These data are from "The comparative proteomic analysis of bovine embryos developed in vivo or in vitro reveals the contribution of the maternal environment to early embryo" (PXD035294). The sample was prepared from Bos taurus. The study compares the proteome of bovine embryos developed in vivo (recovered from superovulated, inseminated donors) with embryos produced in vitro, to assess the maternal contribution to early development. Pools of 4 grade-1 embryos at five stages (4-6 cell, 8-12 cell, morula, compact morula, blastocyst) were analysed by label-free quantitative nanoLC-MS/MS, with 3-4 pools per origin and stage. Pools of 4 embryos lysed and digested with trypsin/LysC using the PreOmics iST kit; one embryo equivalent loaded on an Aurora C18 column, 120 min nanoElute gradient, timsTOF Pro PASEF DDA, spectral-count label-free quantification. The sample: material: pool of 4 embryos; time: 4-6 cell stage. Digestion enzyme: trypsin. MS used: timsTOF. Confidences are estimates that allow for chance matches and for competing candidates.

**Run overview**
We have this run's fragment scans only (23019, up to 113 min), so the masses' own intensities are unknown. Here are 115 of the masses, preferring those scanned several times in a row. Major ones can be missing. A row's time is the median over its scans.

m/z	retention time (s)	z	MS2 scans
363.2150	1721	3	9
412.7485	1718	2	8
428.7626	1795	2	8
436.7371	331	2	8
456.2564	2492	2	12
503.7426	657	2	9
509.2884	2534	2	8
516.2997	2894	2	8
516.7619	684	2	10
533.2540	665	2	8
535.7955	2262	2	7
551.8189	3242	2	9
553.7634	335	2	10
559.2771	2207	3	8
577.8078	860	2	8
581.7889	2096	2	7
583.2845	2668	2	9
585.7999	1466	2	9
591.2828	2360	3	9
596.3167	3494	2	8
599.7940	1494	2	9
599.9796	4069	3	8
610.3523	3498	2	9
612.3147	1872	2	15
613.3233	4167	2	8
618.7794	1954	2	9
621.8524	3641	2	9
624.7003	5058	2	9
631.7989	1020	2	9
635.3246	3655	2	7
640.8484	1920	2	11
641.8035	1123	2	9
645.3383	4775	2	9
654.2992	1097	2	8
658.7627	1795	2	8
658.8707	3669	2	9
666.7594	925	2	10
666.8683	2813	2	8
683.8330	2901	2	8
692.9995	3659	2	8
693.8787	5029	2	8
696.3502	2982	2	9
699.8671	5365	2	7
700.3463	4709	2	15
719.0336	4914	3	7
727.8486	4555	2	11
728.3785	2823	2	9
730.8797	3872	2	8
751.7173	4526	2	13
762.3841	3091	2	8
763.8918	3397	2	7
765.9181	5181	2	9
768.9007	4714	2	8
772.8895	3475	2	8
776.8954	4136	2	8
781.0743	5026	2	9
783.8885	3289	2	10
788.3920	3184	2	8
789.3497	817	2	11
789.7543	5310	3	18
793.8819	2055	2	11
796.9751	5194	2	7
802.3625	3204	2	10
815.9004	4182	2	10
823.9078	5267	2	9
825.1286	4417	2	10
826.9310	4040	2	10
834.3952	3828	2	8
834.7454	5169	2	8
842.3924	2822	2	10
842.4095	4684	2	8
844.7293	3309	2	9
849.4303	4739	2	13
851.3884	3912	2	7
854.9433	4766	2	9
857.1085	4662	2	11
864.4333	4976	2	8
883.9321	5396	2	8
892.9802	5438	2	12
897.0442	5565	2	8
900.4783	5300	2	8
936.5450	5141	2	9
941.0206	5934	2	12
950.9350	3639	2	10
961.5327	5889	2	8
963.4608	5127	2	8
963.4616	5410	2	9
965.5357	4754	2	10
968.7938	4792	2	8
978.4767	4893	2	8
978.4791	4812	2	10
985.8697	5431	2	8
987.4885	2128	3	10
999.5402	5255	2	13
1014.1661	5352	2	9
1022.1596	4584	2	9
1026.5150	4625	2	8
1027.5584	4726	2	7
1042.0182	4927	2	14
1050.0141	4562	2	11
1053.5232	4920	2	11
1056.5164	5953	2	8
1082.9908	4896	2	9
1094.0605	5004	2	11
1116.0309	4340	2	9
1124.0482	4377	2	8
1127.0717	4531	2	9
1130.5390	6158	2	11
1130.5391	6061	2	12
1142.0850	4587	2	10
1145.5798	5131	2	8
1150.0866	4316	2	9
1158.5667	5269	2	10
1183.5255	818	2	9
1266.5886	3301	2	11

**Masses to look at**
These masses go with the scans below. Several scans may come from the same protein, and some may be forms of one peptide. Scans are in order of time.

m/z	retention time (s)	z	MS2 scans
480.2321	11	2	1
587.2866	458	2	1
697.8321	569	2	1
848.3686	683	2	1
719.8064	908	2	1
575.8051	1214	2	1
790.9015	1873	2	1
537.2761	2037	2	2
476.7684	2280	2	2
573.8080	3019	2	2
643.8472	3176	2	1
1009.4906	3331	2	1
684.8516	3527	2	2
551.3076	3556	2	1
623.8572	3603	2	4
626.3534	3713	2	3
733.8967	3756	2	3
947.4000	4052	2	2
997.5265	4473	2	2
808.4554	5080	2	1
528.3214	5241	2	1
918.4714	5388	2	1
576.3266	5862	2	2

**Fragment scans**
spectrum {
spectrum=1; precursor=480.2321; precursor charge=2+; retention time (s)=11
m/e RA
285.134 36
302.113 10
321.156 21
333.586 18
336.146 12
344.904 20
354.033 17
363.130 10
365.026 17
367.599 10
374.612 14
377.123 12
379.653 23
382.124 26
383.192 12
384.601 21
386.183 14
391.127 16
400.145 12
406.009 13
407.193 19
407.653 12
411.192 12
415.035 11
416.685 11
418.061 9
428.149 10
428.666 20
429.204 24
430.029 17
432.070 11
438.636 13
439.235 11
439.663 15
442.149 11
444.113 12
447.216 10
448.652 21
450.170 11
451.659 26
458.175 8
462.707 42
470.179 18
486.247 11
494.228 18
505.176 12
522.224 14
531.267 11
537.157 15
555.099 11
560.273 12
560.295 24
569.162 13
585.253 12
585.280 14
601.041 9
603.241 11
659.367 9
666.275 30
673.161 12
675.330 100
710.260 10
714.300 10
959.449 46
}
Annotation: 447.216 is y4 | 675.330 is y6 +DL | 285.134 is b2 +FH | 321.156 is b5 2+ +DLQ | 429.204 is y4-H2O
Leading candidate: FHDLQGDK - probable, 95%
From: NADP-retinol dehydrogenase (RDH12, A0AAA9TH63)

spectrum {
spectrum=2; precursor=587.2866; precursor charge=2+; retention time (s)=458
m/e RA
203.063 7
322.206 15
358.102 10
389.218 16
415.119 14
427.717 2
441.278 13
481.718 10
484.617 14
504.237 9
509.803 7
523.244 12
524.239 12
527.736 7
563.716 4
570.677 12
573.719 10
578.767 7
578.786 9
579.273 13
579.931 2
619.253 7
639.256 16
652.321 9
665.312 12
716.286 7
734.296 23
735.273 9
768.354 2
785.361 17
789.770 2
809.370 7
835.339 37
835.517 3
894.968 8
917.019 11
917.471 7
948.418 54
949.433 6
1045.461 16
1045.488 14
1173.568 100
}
Annotation: 389.218 is y3 +VDR | 504.237 is y4 +D | 734.296 is y6 +DD | 835.339 is y7 +T | 948.418 is y8 +I | 1045.488 is y9 +P | 523.244 is y9 2+ | 785.361 is b7 | 716.286 is y6-H2O | 322.206 is b3-NH3 | 652.321 is b6-H2O | 768.354 is b7-NH3 | 578.786 is precursor-NH3 2+ | 1173.568 is precursor
Leading candidate: KPITDDDVDR - secure, 99%
From: Coatomer subunit beta (COPB1, A0JN39)

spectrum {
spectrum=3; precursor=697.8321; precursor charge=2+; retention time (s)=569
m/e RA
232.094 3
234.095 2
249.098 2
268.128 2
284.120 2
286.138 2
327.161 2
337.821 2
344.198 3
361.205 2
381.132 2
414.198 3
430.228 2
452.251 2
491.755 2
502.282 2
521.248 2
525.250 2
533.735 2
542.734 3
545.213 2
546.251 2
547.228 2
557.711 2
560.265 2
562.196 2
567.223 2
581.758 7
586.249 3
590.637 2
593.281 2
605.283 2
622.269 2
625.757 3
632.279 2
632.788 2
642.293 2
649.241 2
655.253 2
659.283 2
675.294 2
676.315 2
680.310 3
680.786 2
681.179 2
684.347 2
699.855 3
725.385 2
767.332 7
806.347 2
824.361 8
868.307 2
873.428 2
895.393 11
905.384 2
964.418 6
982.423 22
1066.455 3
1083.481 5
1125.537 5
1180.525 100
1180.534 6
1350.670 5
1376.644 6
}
Annotation: 593.281 is y5 | 680.310 is y6 +S | 767.332 is y7 +S | 824.361 is y8 +G | 895.393 is y9 +A | 982.423 is y10 +S | 1083.481 is y11 +T | 1180.534 is y12 +P | 806.347 is y8-H2O | 964.418 is y10-H2O | 1066.455 is y11-NH3 | 533.735 is y11-NH3 2+ | 581.758 is y12-H2O 2+ | 632.279 is y13-H2O 2+ | 632.788 is y13-NH3 2+ | 232.094 is GSS internal | 268.128 is PTS-H2O internal | 286.138 is PTS internal | 414.198 is PTSAG internal
Leading candidate: LTPTSAGSSSTEEK - secure, 99%
From: Sequestosome 1 (SQSTM1, A0A3Q1LVE4)

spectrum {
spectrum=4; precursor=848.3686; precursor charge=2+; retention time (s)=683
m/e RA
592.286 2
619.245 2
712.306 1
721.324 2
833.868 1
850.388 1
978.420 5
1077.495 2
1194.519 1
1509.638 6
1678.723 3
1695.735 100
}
Annotation: 592.286 is y4 | 721.324 is y5 +E | 850.388 is y6 +E | 978.420 is y7 +Q | 1077.495 is y8 +V | 1509.638 is y12 | 619.245 is b6 | 1695.735 is precursor
Leading candidate: SVSETDVQEEC[Carbamidomethyl]REK - probable, 90%
From: Nuclear autoantigenic sperm protein (NASP, Q2T9P4)

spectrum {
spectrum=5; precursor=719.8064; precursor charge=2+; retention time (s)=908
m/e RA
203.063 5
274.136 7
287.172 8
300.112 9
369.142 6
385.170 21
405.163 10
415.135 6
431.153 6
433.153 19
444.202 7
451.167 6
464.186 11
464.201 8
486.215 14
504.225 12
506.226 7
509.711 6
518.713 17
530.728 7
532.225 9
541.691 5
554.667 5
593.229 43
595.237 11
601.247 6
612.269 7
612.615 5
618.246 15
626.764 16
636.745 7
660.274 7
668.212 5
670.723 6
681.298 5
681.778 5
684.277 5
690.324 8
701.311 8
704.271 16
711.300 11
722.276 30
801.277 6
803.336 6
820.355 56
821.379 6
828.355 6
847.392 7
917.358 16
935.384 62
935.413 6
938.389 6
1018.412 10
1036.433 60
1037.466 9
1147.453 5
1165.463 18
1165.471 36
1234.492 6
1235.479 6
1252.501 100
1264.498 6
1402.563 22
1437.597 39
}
Annotation: 464.186 is y3 +EC[Carbamidomethyl]R | 593.229 is y4 +E | 820.355 is y6 +VQ | 935.384 is y7 +D | 1036.433 is y8 +T | 518.713 is y8 2+ | 1165.471 is y9 +E | 1252.501 is y10 +S | 626.764 is y10 2+ | 274.136 is b3 +SVS | 504.225 is b5 +ET | 1264.498 is b11 | 704.271 is y5-NH3 | 803.336 is y6-NH3 | 917.358 is y7-H2O | 1018.412 is y8-H2O | 509.711 is y8-H2O 2+ | 1147.453 is y9-H2O | 1234.492 is y10-H2O | 1235.479 is y10-NH3 | 618.246 is y10-NH3 2+ | 385.170 is b4-H2O | 486.215 is b5-H2O | 601.247 is b6-H2O | 828.355 is b8-H2O | 711.300 is precursor-NH3 2+ | 433.153 is SETD internal | 444.202 is TDVQ internal
Leading candidate: SVSETDVQEEC[Carbamidomethyl]R - secure, 99%
From: Nuclear autoantigenic sperm protein (NASP, Q2T9P4)

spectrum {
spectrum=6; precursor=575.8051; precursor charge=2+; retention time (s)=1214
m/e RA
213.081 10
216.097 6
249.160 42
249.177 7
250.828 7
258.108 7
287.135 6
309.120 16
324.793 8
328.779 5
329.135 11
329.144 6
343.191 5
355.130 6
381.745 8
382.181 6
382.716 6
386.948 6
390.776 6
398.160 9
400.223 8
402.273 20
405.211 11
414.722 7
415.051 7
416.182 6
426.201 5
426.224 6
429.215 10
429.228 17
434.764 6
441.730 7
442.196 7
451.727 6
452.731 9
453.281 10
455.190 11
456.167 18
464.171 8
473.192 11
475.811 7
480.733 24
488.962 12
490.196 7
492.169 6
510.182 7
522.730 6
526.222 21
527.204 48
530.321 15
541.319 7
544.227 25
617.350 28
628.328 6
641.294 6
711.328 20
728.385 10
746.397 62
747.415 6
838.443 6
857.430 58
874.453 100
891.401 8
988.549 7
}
Annotation: 402.273 is y4 | 530.321 is y5 +Q | 617.350 is y6 +S | 746.397 is y7 +E | 874.453 is y8 +Q | 405.211 is b3 +YIQ | 728.385 is y7-H2O | 857.430 is y8-NH3 | 429.228 is y8-NH3 2+ | 249.160 is a2 | 216.097 is SQ internal | 258.108 is QE internal | 473.192 is QESQ internal
Leading candidate: YIQESQALAK - secure, 99%
From: Alpha-fetoprotein (AFP, Q3SZ57)

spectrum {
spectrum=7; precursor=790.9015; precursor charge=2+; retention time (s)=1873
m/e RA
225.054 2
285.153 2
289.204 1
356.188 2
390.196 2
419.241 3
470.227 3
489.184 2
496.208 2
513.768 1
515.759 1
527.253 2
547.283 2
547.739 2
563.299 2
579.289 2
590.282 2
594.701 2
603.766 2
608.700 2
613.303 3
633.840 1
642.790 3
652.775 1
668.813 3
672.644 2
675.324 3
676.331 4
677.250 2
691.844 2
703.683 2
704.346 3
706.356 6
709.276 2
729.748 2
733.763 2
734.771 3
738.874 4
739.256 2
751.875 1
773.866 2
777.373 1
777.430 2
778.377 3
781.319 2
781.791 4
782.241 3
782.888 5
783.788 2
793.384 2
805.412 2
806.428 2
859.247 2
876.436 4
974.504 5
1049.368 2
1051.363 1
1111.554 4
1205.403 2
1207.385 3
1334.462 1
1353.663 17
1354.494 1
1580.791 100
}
Annotation: 675.324 is y5 | 974.504 is y8 +VVT | 1111.554 is y9 +H | 613.303 is y10 2+ +N | 1353.663 is y12 +GA | 285.153 is b3 +NLG | 356.188 is b4 +A | 470.227 is b5 +N | 706.356 is b7 +HV | 805.412 is b8 +V | 547.283 is y9-H2O 2+ | 668.813 is y12-NH3 2+ | 777.430 is a8 | 1580.791 is precursor
Leading candidate: NLGANHVVTEEELR - secure, 99%
From: Enoyl-[acyl-carrier-protein] reductase, mitochondrial (MECR, A0AAA9RUC1)

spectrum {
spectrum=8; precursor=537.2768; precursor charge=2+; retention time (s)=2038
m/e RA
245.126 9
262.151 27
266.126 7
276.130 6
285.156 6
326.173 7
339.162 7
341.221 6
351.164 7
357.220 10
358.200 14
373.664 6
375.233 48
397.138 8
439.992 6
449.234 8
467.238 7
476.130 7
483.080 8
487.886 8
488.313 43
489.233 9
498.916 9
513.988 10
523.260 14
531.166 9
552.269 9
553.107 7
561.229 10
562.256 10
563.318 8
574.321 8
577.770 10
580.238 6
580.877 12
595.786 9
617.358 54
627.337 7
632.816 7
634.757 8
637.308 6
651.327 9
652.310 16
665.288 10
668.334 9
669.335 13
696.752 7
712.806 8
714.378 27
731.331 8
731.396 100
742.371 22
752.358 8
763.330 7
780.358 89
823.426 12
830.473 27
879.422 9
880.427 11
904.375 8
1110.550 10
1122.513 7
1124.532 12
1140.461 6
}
Annotation: no assignments
Leading candidate: no peptide assigned

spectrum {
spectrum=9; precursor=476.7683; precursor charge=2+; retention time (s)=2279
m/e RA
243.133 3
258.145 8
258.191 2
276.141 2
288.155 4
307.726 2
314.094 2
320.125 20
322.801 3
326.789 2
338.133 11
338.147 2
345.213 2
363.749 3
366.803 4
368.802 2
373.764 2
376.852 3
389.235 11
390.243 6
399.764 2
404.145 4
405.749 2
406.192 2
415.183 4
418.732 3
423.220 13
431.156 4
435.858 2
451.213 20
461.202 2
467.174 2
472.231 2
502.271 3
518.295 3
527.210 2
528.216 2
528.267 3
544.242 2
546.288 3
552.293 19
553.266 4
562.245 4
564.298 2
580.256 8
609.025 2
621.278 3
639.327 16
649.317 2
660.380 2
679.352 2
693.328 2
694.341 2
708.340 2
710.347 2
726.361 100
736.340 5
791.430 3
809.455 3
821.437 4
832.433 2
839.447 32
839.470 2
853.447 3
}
Annotation: 389.235 is y3 +LEK | 552.293 is y4 +Y | 639.327 is y5 +S | 726.361 is y6 +S | 839.447 is y7 +L | 564.298 is b5 | 258.145 is y2-H2O | 708.340 is y6-H2O | 821.437 is y7-H2O | 546.288 is b5-H2O | 243.133 is LE internal | 288.155 is LSS internal | 338.133 is SSY internal | 406.192 is YLE internal | 451.213 is LSSY internal
Leading candidate: LLSSYLEK - secure, 99%
From: dTMP kinase (DTYMK, F1MJB1)

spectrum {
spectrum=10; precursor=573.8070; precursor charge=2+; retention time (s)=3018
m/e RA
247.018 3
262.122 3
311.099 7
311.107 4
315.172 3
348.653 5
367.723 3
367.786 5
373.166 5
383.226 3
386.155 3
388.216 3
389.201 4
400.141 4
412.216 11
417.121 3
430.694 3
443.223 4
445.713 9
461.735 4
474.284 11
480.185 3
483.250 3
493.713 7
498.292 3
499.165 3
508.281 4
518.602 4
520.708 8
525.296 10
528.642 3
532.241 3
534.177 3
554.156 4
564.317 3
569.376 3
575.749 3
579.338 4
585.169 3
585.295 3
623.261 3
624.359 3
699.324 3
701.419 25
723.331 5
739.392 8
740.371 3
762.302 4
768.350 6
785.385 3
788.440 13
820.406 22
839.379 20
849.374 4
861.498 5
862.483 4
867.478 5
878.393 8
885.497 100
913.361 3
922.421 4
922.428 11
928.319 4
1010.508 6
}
Annotation: 474.284 is y4 | 701.419 is y6 +LN | 788.440 is y7 +S | 262.122 is b2 +FN | 885.497 is b8 | 867.478 is b8-H2O | 412.216 is NPSL internal
Leading candidate: FNPSLNIVDK - secure, 99%
From: Palmitoyltransferase (ZDHHC13, A0A3Q1LVW6)

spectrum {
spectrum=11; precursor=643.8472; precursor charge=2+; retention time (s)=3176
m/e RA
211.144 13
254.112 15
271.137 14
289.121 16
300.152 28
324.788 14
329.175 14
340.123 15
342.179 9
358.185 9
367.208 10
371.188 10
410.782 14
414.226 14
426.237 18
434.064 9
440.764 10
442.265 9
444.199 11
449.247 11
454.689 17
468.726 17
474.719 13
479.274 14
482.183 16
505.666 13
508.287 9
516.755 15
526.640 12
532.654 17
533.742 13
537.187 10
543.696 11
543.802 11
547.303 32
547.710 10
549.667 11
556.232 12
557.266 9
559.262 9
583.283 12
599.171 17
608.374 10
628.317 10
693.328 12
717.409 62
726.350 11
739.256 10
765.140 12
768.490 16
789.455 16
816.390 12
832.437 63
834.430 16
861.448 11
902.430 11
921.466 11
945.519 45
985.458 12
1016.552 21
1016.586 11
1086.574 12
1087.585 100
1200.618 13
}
Annotation: 547.303 is y5 | 717.409 is y7 +AV | 832.437 is y8 +D | 945.519 is y9 +L | 1016.552 is y10 +A | 1087.585 is y11 +A | 271.137 is b3 +AQA | 342.179 is b4 +A | 442.265 is y4-H2O | 254.112 is b3-NH3 | 300.152 is ALD internal | 371.188 is AALD internal
Leading candidate: AQAALDAVSALEK - secure, 99%
From: Huntingtin-interacting protein 1-related protein (HIP1R, A0AAA9TRR7)

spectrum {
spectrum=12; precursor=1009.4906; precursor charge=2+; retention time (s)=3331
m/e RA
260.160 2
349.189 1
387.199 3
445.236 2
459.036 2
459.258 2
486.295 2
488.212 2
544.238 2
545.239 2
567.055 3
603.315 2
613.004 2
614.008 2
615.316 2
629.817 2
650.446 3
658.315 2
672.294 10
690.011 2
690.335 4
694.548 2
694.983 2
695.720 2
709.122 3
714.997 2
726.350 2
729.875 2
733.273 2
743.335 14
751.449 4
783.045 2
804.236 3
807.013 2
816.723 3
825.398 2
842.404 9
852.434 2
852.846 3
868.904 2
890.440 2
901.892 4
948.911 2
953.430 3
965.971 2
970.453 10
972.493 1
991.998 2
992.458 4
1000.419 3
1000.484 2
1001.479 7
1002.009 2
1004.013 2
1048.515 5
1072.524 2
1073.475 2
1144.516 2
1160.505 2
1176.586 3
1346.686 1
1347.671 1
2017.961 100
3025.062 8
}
Annotation: 690.335 is y6 | 890.440 is y8 +SL | 1048.515 is y10 +TG | 1176.586 is y11 +Q | 1346.686 is y13 +AV | 965.971 is y18 2+ | 544.238 is b5 | 672.294 is b6 +Q | 743.335 is b7 +A | 842.404 is b8 +V | 970.453 is b9 +Q | 629.817 is y12-NH3 2+ | 953.430 is b9-NH3 | 1000.484 is precursor-H2O 2+ | 2017.961 is precursor | 488.212 is MVEQ internal
Leading candidate: SPMVEQAVQTGSLDNLNSK - probable, 90%
From: LSM family member 14B (LSM14B, E1BEY9)

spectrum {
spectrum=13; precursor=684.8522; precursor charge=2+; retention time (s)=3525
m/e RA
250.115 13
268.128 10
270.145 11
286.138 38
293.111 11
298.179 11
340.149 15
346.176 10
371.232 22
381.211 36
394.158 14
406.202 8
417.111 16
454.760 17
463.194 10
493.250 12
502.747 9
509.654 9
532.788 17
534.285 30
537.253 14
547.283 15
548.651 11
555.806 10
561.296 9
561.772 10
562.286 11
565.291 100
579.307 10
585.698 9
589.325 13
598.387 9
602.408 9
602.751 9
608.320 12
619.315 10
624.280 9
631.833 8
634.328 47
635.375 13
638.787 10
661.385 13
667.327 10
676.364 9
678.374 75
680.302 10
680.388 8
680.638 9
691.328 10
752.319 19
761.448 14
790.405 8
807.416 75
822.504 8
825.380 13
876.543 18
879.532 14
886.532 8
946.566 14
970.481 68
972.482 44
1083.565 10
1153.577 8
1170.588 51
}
Annotation: 565.291 is y5 | 678.374 is y6 +L | 807.416 is y7 +E | 970.481 is y8 +Y | 1083.565 is y9 +L | 1170.588 is y10 +S | 634.328 is y11 2+ +P | 286.138 is b3 +TPS | 562.286 is b5 +LY | 691.328 is b6 +E | 547.283 is y5-H2O | 790.405 is y7-NH3 | 1153.577 is y10-NH3 | 268.128 is b3-H2O | 381.211 is b4-H2O | 534.285 is a5 | 293.111 is YE internal
Leading candidate: TPSLYELPYGTK - secure, 99%
From: CMP-N-acetylneuraminate-beta-galactosamide-alpha-2,3-sialyltransferase 4 (ST3GAL4, A0AAA9TT54)

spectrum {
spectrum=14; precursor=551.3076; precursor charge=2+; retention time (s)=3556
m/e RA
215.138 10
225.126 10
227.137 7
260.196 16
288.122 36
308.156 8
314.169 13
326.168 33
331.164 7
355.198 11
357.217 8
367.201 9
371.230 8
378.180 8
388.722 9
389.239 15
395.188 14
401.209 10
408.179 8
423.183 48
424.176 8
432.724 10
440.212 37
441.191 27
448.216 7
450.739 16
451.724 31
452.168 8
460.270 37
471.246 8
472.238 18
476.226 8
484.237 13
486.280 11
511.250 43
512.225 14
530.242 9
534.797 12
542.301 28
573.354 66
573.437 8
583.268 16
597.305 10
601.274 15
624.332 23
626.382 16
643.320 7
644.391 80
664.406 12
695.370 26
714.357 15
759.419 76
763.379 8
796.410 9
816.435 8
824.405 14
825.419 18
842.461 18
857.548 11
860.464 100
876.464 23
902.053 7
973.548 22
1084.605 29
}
Annotation: 260.196 is y2 +LK | 389.239 is y3 +E | 460.270 is y4 +A | 573.354 is y5 +L | 644.391 is y6 +A | 759.419 is y7 +D | 860.464 is y8 +T | 973.548 is y9 +L | 371.230 is y3-H2O | 626.382 is y6-H2O | 842.461 is y8-H2O | 326.168 is b3-NH3 | 440.212 is b4-H2O | 441.191 is b4-NH3 | 511.250 is b5-H2O | 512.225 is b5-NH3 | 624.332 is b6-H2O | 695.370 is b7-H2O | 824.405 is b8-H2O | 542.301 is precursor-H2O 2+ | 215.138 is LT internal | 314.169 is LAE internal
Leading candidate: QLTDALAELK - secure, 99%
From: Tax1-binding protein 1 homolog (TAX1BP1, Q2KJE0)

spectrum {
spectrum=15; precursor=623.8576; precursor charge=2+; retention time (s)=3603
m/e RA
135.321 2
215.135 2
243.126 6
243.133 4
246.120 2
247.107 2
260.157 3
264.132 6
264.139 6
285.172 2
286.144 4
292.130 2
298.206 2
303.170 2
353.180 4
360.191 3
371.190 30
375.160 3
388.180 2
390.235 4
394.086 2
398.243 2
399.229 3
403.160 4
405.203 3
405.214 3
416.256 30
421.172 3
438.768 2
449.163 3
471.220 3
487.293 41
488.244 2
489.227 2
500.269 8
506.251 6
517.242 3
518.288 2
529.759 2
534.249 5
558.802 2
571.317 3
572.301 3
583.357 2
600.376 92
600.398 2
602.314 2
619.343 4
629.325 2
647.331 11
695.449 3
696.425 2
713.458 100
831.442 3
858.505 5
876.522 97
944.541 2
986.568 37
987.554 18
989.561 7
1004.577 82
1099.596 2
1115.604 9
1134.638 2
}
Annotation: 303.170 is y2 +QR | 416.256 is y3 +I | 487.293 is y4 +A | 600.376 is y5 +L | 713.458 is y6 +L | 876.522 is y7 +Y | 438.768 is y7 2+ | 1004.577 is y8 +Q | 243.133 is b2 +LE | 371.190 is b3 +Q | 534.249 is b4 +Y | 647.331 is b5 +L | 831.442 is b7 +LA | 944.541 is b8 +I | 286.144 is y2-NH3 | 399.229 is y3-NH3 | 583.357 is y5-NH3 | 696.425 is y6-NH3 | 987.554 is y8-NH3 | 1115.604 is y9-H2O | 558.802 is y9-NH3 2+ | 353.180 is b3-H2O | 629.325 is b5-H2O | 215.135 is a2 | 619.343 is a5 | 390.235 is YLL internal | 518.288 is QYLL internal
Leading candidate: LEQYLLAIQR - secure, 99%
From: Ladinin-1 (A0AAA9RYM6)

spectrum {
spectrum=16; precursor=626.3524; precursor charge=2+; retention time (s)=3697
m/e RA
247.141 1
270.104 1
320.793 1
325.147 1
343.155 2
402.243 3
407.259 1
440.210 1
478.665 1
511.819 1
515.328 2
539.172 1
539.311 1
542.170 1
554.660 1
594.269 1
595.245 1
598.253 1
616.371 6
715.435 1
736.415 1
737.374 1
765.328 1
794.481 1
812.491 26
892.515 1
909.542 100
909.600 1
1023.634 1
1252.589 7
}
Annotation: 402.243 is y3 +QVR | 515.328 is y4 +L | 616.371 is y5 +T | 715.435 is y6 +V | 812.491 is y7 +P | 909.542 is y8 +P | 511.819 is y9 2+ +L | 343.155 is b4 | 440.210 is b5 +P | 737.374 is b8 +PVT | 794.481 is y7-H2O | 892.515 is y8-NH3 | 325.147 is b4-H2O | 407.259 is LPPV internal | 539.311 is PVTLQ internal
Leading candidate: DGGLPPVTLQVR - secure, 99%
From: Ladinin-1 (A0AAA9RYM6)

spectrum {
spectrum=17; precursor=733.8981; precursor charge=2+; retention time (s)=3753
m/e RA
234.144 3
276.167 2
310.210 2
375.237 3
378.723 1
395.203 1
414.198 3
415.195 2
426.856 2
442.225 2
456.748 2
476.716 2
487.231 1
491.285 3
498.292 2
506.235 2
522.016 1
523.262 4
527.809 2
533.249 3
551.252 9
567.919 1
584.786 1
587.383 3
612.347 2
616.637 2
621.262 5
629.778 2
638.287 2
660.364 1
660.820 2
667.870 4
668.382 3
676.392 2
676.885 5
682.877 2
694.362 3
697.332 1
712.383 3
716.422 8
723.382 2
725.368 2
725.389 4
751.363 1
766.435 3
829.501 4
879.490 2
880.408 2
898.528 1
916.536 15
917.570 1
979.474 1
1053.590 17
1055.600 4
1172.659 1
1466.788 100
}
Annotation: 276.167 is y2 +TR | 375.237 is y3 +V | 587.383 is y5 +VL | 716.422 is y6 +E | 829.501 is y7 +L | 916.536 is y8 +S | 1053.590 is y9 +H | 612.347 is y11 2+ +GI | 676.392 is y12 2+ +Q | 414.198 is b4 | 551.252 is b5 +H | 638.287 is b6 +S | 751.363 is b7 +L | 880.408 is b8 +E | 979.474 is b9 +V | 898.528 is y8-H2O | 667.870 is y12-NH3 2+ | 533.249 is b5-H2O | 621.262 is b6-NH3 | 725.389 is precursor-NH3 2+ | 1466.788 is precursor | 395.203 is GIHS internal
Leading candidate: DQGIHSLEVLVTR - secure, 99%
From: Mitochondrial disaggregase (CLPB, Q5E9N5)

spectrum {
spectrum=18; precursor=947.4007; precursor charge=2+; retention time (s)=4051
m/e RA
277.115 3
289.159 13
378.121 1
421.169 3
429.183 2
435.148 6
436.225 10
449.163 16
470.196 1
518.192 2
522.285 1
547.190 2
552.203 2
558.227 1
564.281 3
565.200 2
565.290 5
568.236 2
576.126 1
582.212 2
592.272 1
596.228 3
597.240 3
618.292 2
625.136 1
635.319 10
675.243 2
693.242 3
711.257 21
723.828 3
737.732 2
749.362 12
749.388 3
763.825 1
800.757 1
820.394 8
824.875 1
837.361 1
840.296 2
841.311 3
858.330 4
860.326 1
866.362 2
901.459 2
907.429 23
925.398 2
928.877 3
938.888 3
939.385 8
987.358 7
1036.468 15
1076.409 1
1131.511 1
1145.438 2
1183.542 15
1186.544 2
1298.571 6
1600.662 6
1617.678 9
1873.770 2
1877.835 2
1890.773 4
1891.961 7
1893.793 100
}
Annotation: 289.159 is y2 +NR | 436.225 is y3 +F | 564.281 is y4 +Q | 635.319 is y5 +A | 749.362 is y6 +N | 820.394 is y7 +A | 907.429 is y8 +S | 1036.468 is y9 +E | 1183.542 is y10 +F | 592.272 is y10 2+ | 1298.571 is y11 +D | 1617.678 is y14 +GDF | 277.115 is b2 +FE | 449.163 is b4 +GD | 596.228 is b5 +F | 711.257 is b6 +D | 858.330 is b7 +F | 987.358 is b8 +E | 1145.438 is b10 +SA | 618.292 is y5-NH3 | 1600.662 is y14-NH3 | 693.242 is b6-H2O | 421.169 is a4 | 568.236 is a5 | 938.888 is precursor-NH3 2+ | 1893.793 is precursor | 435.148 is GDFD internal
Leading candidate: FEGDFDFESANAQFNR - secure, 99%
From: LSM family member 14B (LSM14B, E1BEY9)

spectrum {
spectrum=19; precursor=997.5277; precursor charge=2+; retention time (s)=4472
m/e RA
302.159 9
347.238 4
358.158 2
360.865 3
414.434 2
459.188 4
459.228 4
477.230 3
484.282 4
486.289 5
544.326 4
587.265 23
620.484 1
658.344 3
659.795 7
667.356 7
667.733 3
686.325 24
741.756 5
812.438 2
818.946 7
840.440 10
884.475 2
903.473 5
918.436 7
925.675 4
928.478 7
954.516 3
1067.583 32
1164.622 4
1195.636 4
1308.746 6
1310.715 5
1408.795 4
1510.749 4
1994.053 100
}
Annotation: 484.282 is y4 | 840.440 is y7 +EQV | 954.516 is y8 +N | 1067.583 is y9 +L | 1195.636 is y10 +Q | 1308.746 is y11 +I | 818.946 is y14 2+ +TQV | 358.158 is b3 +DLE | 587.265 is b5 +TQ | 686.325 is b6 +V | 1510.749 is b13 | 1994.053 is precursor
Leading candidate: DLETQVIQLNEQVHSLK - probable, 90%
From: Microtubule-associated protein RP/EB family member 2 (MAPRE2, Q3SZP2)

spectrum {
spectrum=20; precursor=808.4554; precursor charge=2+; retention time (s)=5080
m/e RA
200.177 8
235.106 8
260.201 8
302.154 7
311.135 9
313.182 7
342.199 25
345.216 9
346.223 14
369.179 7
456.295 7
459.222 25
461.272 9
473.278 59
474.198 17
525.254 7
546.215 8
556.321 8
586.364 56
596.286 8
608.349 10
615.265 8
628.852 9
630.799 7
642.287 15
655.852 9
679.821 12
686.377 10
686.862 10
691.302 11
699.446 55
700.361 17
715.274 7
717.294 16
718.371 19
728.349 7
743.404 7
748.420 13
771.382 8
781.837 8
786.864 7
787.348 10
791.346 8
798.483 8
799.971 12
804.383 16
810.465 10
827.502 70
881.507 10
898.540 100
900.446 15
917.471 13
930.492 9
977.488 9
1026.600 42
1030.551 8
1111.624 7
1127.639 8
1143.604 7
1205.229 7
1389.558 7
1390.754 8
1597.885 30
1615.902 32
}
Annotation: 473.278 is y4 | 586.364 is y5 +L | 699.446 is y6 +I | 827.502 is y7 +Q | 898.540 is y8 +A | 1026.600 is y9 +Q | 1127.639 is y10 +T | 342.199 is b3 +LLD | 718.371 is b6 +FTQ | 917.471 is b8 +AQ | 1030.551 is b9 +I | 881.507 is y8-NH3 | 628.852 is y11-H2O 2+ | 686.377 is y12-H2O 2+ | 686.862 is y12-NH3 2+ | 743.404 is y13-NH3 2+ | 700.361 is b6-H2O | 900.446 is b8-NH3 | 1615.902 is precursor | 313.182 is AQI internal
Leading candidate: LLDFTQAQILQGLR - secure, 99%
From: NBAS subunit of NRZ tethering complex (NBAS, A0A3Q1MF39)

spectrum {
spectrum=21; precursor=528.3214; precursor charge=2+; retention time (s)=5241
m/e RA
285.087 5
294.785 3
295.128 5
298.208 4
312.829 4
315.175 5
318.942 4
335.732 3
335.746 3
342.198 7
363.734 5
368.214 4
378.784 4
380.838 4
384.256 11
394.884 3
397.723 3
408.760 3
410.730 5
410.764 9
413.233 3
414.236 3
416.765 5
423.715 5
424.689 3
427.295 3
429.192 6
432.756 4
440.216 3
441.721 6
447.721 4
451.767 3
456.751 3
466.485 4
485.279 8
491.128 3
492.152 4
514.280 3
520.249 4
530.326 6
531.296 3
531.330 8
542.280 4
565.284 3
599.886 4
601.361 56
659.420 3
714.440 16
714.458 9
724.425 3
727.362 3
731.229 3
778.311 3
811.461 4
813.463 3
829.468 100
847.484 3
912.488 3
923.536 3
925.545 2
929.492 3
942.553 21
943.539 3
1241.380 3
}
Annotation: 530.326 is y4 | 601.361 is y5 +A | 714.440 is y6 +L | 829.468 is y7 +D | 942.553 is y8 +L | 342.198 is b3 +LLD | 384.256 is y3-NH3 | 811.461 is y7-H2O | 413.233 is LDLA internal | 429.192 is DLAE internal
Leading candidate: LLDLAELLR - probable, 90%
From: NBAS subunit of NRZ tethering complex (NBAS, A0A3Q1MF39)

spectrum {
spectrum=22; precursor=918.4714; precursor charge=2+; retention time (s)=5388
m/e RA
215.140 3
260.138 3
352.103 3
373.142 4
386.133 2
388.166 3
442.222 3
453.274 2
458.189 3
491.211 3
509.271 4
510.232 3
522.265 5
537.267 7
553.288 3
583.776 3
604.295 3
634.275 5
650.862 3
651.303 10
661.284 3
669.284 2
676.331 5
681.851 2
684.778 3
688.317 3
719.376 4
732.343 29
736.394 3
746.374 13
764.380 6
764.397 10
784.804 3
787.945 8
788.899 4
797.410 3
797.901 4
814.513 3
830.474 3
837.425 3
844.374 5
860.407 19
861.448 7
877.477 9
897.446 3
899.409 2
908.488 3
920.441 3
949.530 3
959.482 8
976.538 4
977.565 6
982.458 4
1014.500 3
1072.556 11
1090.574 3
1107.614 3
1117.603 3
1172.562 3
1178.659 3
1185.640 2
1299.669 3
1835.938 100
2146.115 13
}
Annotation: 604.295 is y5 | 732.343 is y7 +GA | 860.407 is y8 +Q | 959.482 is y9 +V | 1072.556 is y10 +L | 1185.640 is y11 +I | 1299.669 is y12 +N | 797.410 is y14 2+ +FF | 537.267 is b4 | 651.303 is b5 +N | 764.397 is b6 +I | 877.477 is b7 +L | 976.538 is b8 +V | 788.899 is y14-NH3 2+ | 634.275 is b5-NH3 | 746.374 is b6-H2O | 215.140 is a2 | 509.271 is a4 | 736.394 is a6 | 1835.938 is precursor | 458.189 is EEAQ internal | 522.265 is IFFN internal
Leading candidate: EIFFNILVQGAEEAQK - secure, 99%
From: Protein OS-9 (OS9, Q3MHX6)

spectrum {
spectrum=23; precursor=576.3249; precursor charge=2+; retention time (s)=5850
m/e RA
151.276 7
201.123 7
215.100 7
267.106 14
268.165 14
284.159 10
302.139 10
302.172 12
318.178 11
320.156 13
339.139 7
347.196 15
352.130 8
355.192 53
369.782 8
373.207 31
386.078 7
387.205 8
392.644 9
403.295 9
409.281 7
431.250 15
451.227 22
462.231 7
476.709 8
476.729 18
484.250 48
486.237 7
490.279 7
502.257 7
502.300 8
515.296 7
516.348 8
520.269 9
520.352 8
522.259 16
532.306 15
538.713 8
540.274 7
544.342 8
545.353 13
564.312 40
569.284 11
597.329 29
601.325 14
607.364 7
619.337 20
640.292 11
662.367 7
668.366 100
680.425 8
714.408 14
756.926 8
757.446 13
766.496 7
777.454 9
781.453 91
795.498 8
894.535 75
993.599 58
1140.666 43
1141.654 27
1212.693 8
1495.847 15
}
Annotation: no assignments
Leading candidate: unknown

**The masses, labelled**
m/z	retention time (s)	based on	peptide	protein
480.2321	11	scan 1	FHDLQGDK	RDH12
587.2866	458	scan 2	KPITDDDVDR	COPB1
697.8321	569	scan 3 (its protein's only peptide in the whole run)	LTPTSAGSSSTEEK	SQSTM1 (rests on one peptide)
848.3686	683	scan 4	SVSETDVQEEC[Carbamidomethyl]REK	NASP
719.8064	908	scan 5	SVSETDVQEEC[Carbamidomethyl]R	NASP
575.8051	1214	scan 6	YIQESQALAK	AFP
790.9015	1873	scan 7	NLGANHVVTEEELR	MECR
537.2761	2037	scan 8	unlabelled	-
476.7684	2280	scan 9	LLSSYLEK	DTYMK
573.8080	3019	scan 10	FNPSLNIVDK	ZDHHC13
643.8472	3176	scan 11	AQAALDAVSALEK	HIP1R
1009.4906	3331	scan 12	SPMVEQAVQTGSLDNLNSK	LSM14B
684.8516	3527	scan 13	TPSLYELPYGTK	ST3GAL4
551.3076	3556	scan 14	QLTDALAELK	TAX1BP1
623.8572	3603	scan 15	LEQYLLAIQR	Ladinin-1 (A0AAA9RYM6)
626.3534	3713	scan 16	DGGLPPVTLQVR	Ladinin-1 (A0AAA9RYM6)
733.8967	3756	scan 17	DQGIHSLEVLVTR	CLPB
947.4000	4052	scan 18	FEGDFDFESANAQFNR	LSM14B
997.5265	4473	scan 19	DLETQVIQLNEQVHSLK	MAPRE2
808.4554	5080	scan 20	LLDFTQAQILQGLR	NBAS
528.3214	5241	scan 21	LLDLAELLR	NBAS
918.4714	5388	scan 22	EIFFNILVQGAEEAQK	OS9
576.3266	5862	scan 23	unlabelled	-

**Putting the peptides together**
- Scans 4 and 5: 2 peptides of Nuclear autoantigenic sperm protein (NASP, Q2T9P4). These scans cover residues 244-257 of its 777 residues.
- Scans 12 and 18: 2 peptides of LSM family member 14B (LSM14B, E1BEY9). These scans cover residues 193-211 and 288-303 of its 424 residues.
- Scans 15 and 16: 2 peptides of Ladinin-1 (A0AAA9RYM6). These scans cover residues 176-187 and 251-260 of its 358 residues.
- Scans 20 and 21: 2 peptides of NBAS subunit of NRZ tethering complex (NBAS, A0A3Q1MF39). These scans cover residues 1039-1047 and 1417-1430 of its 2149 residues.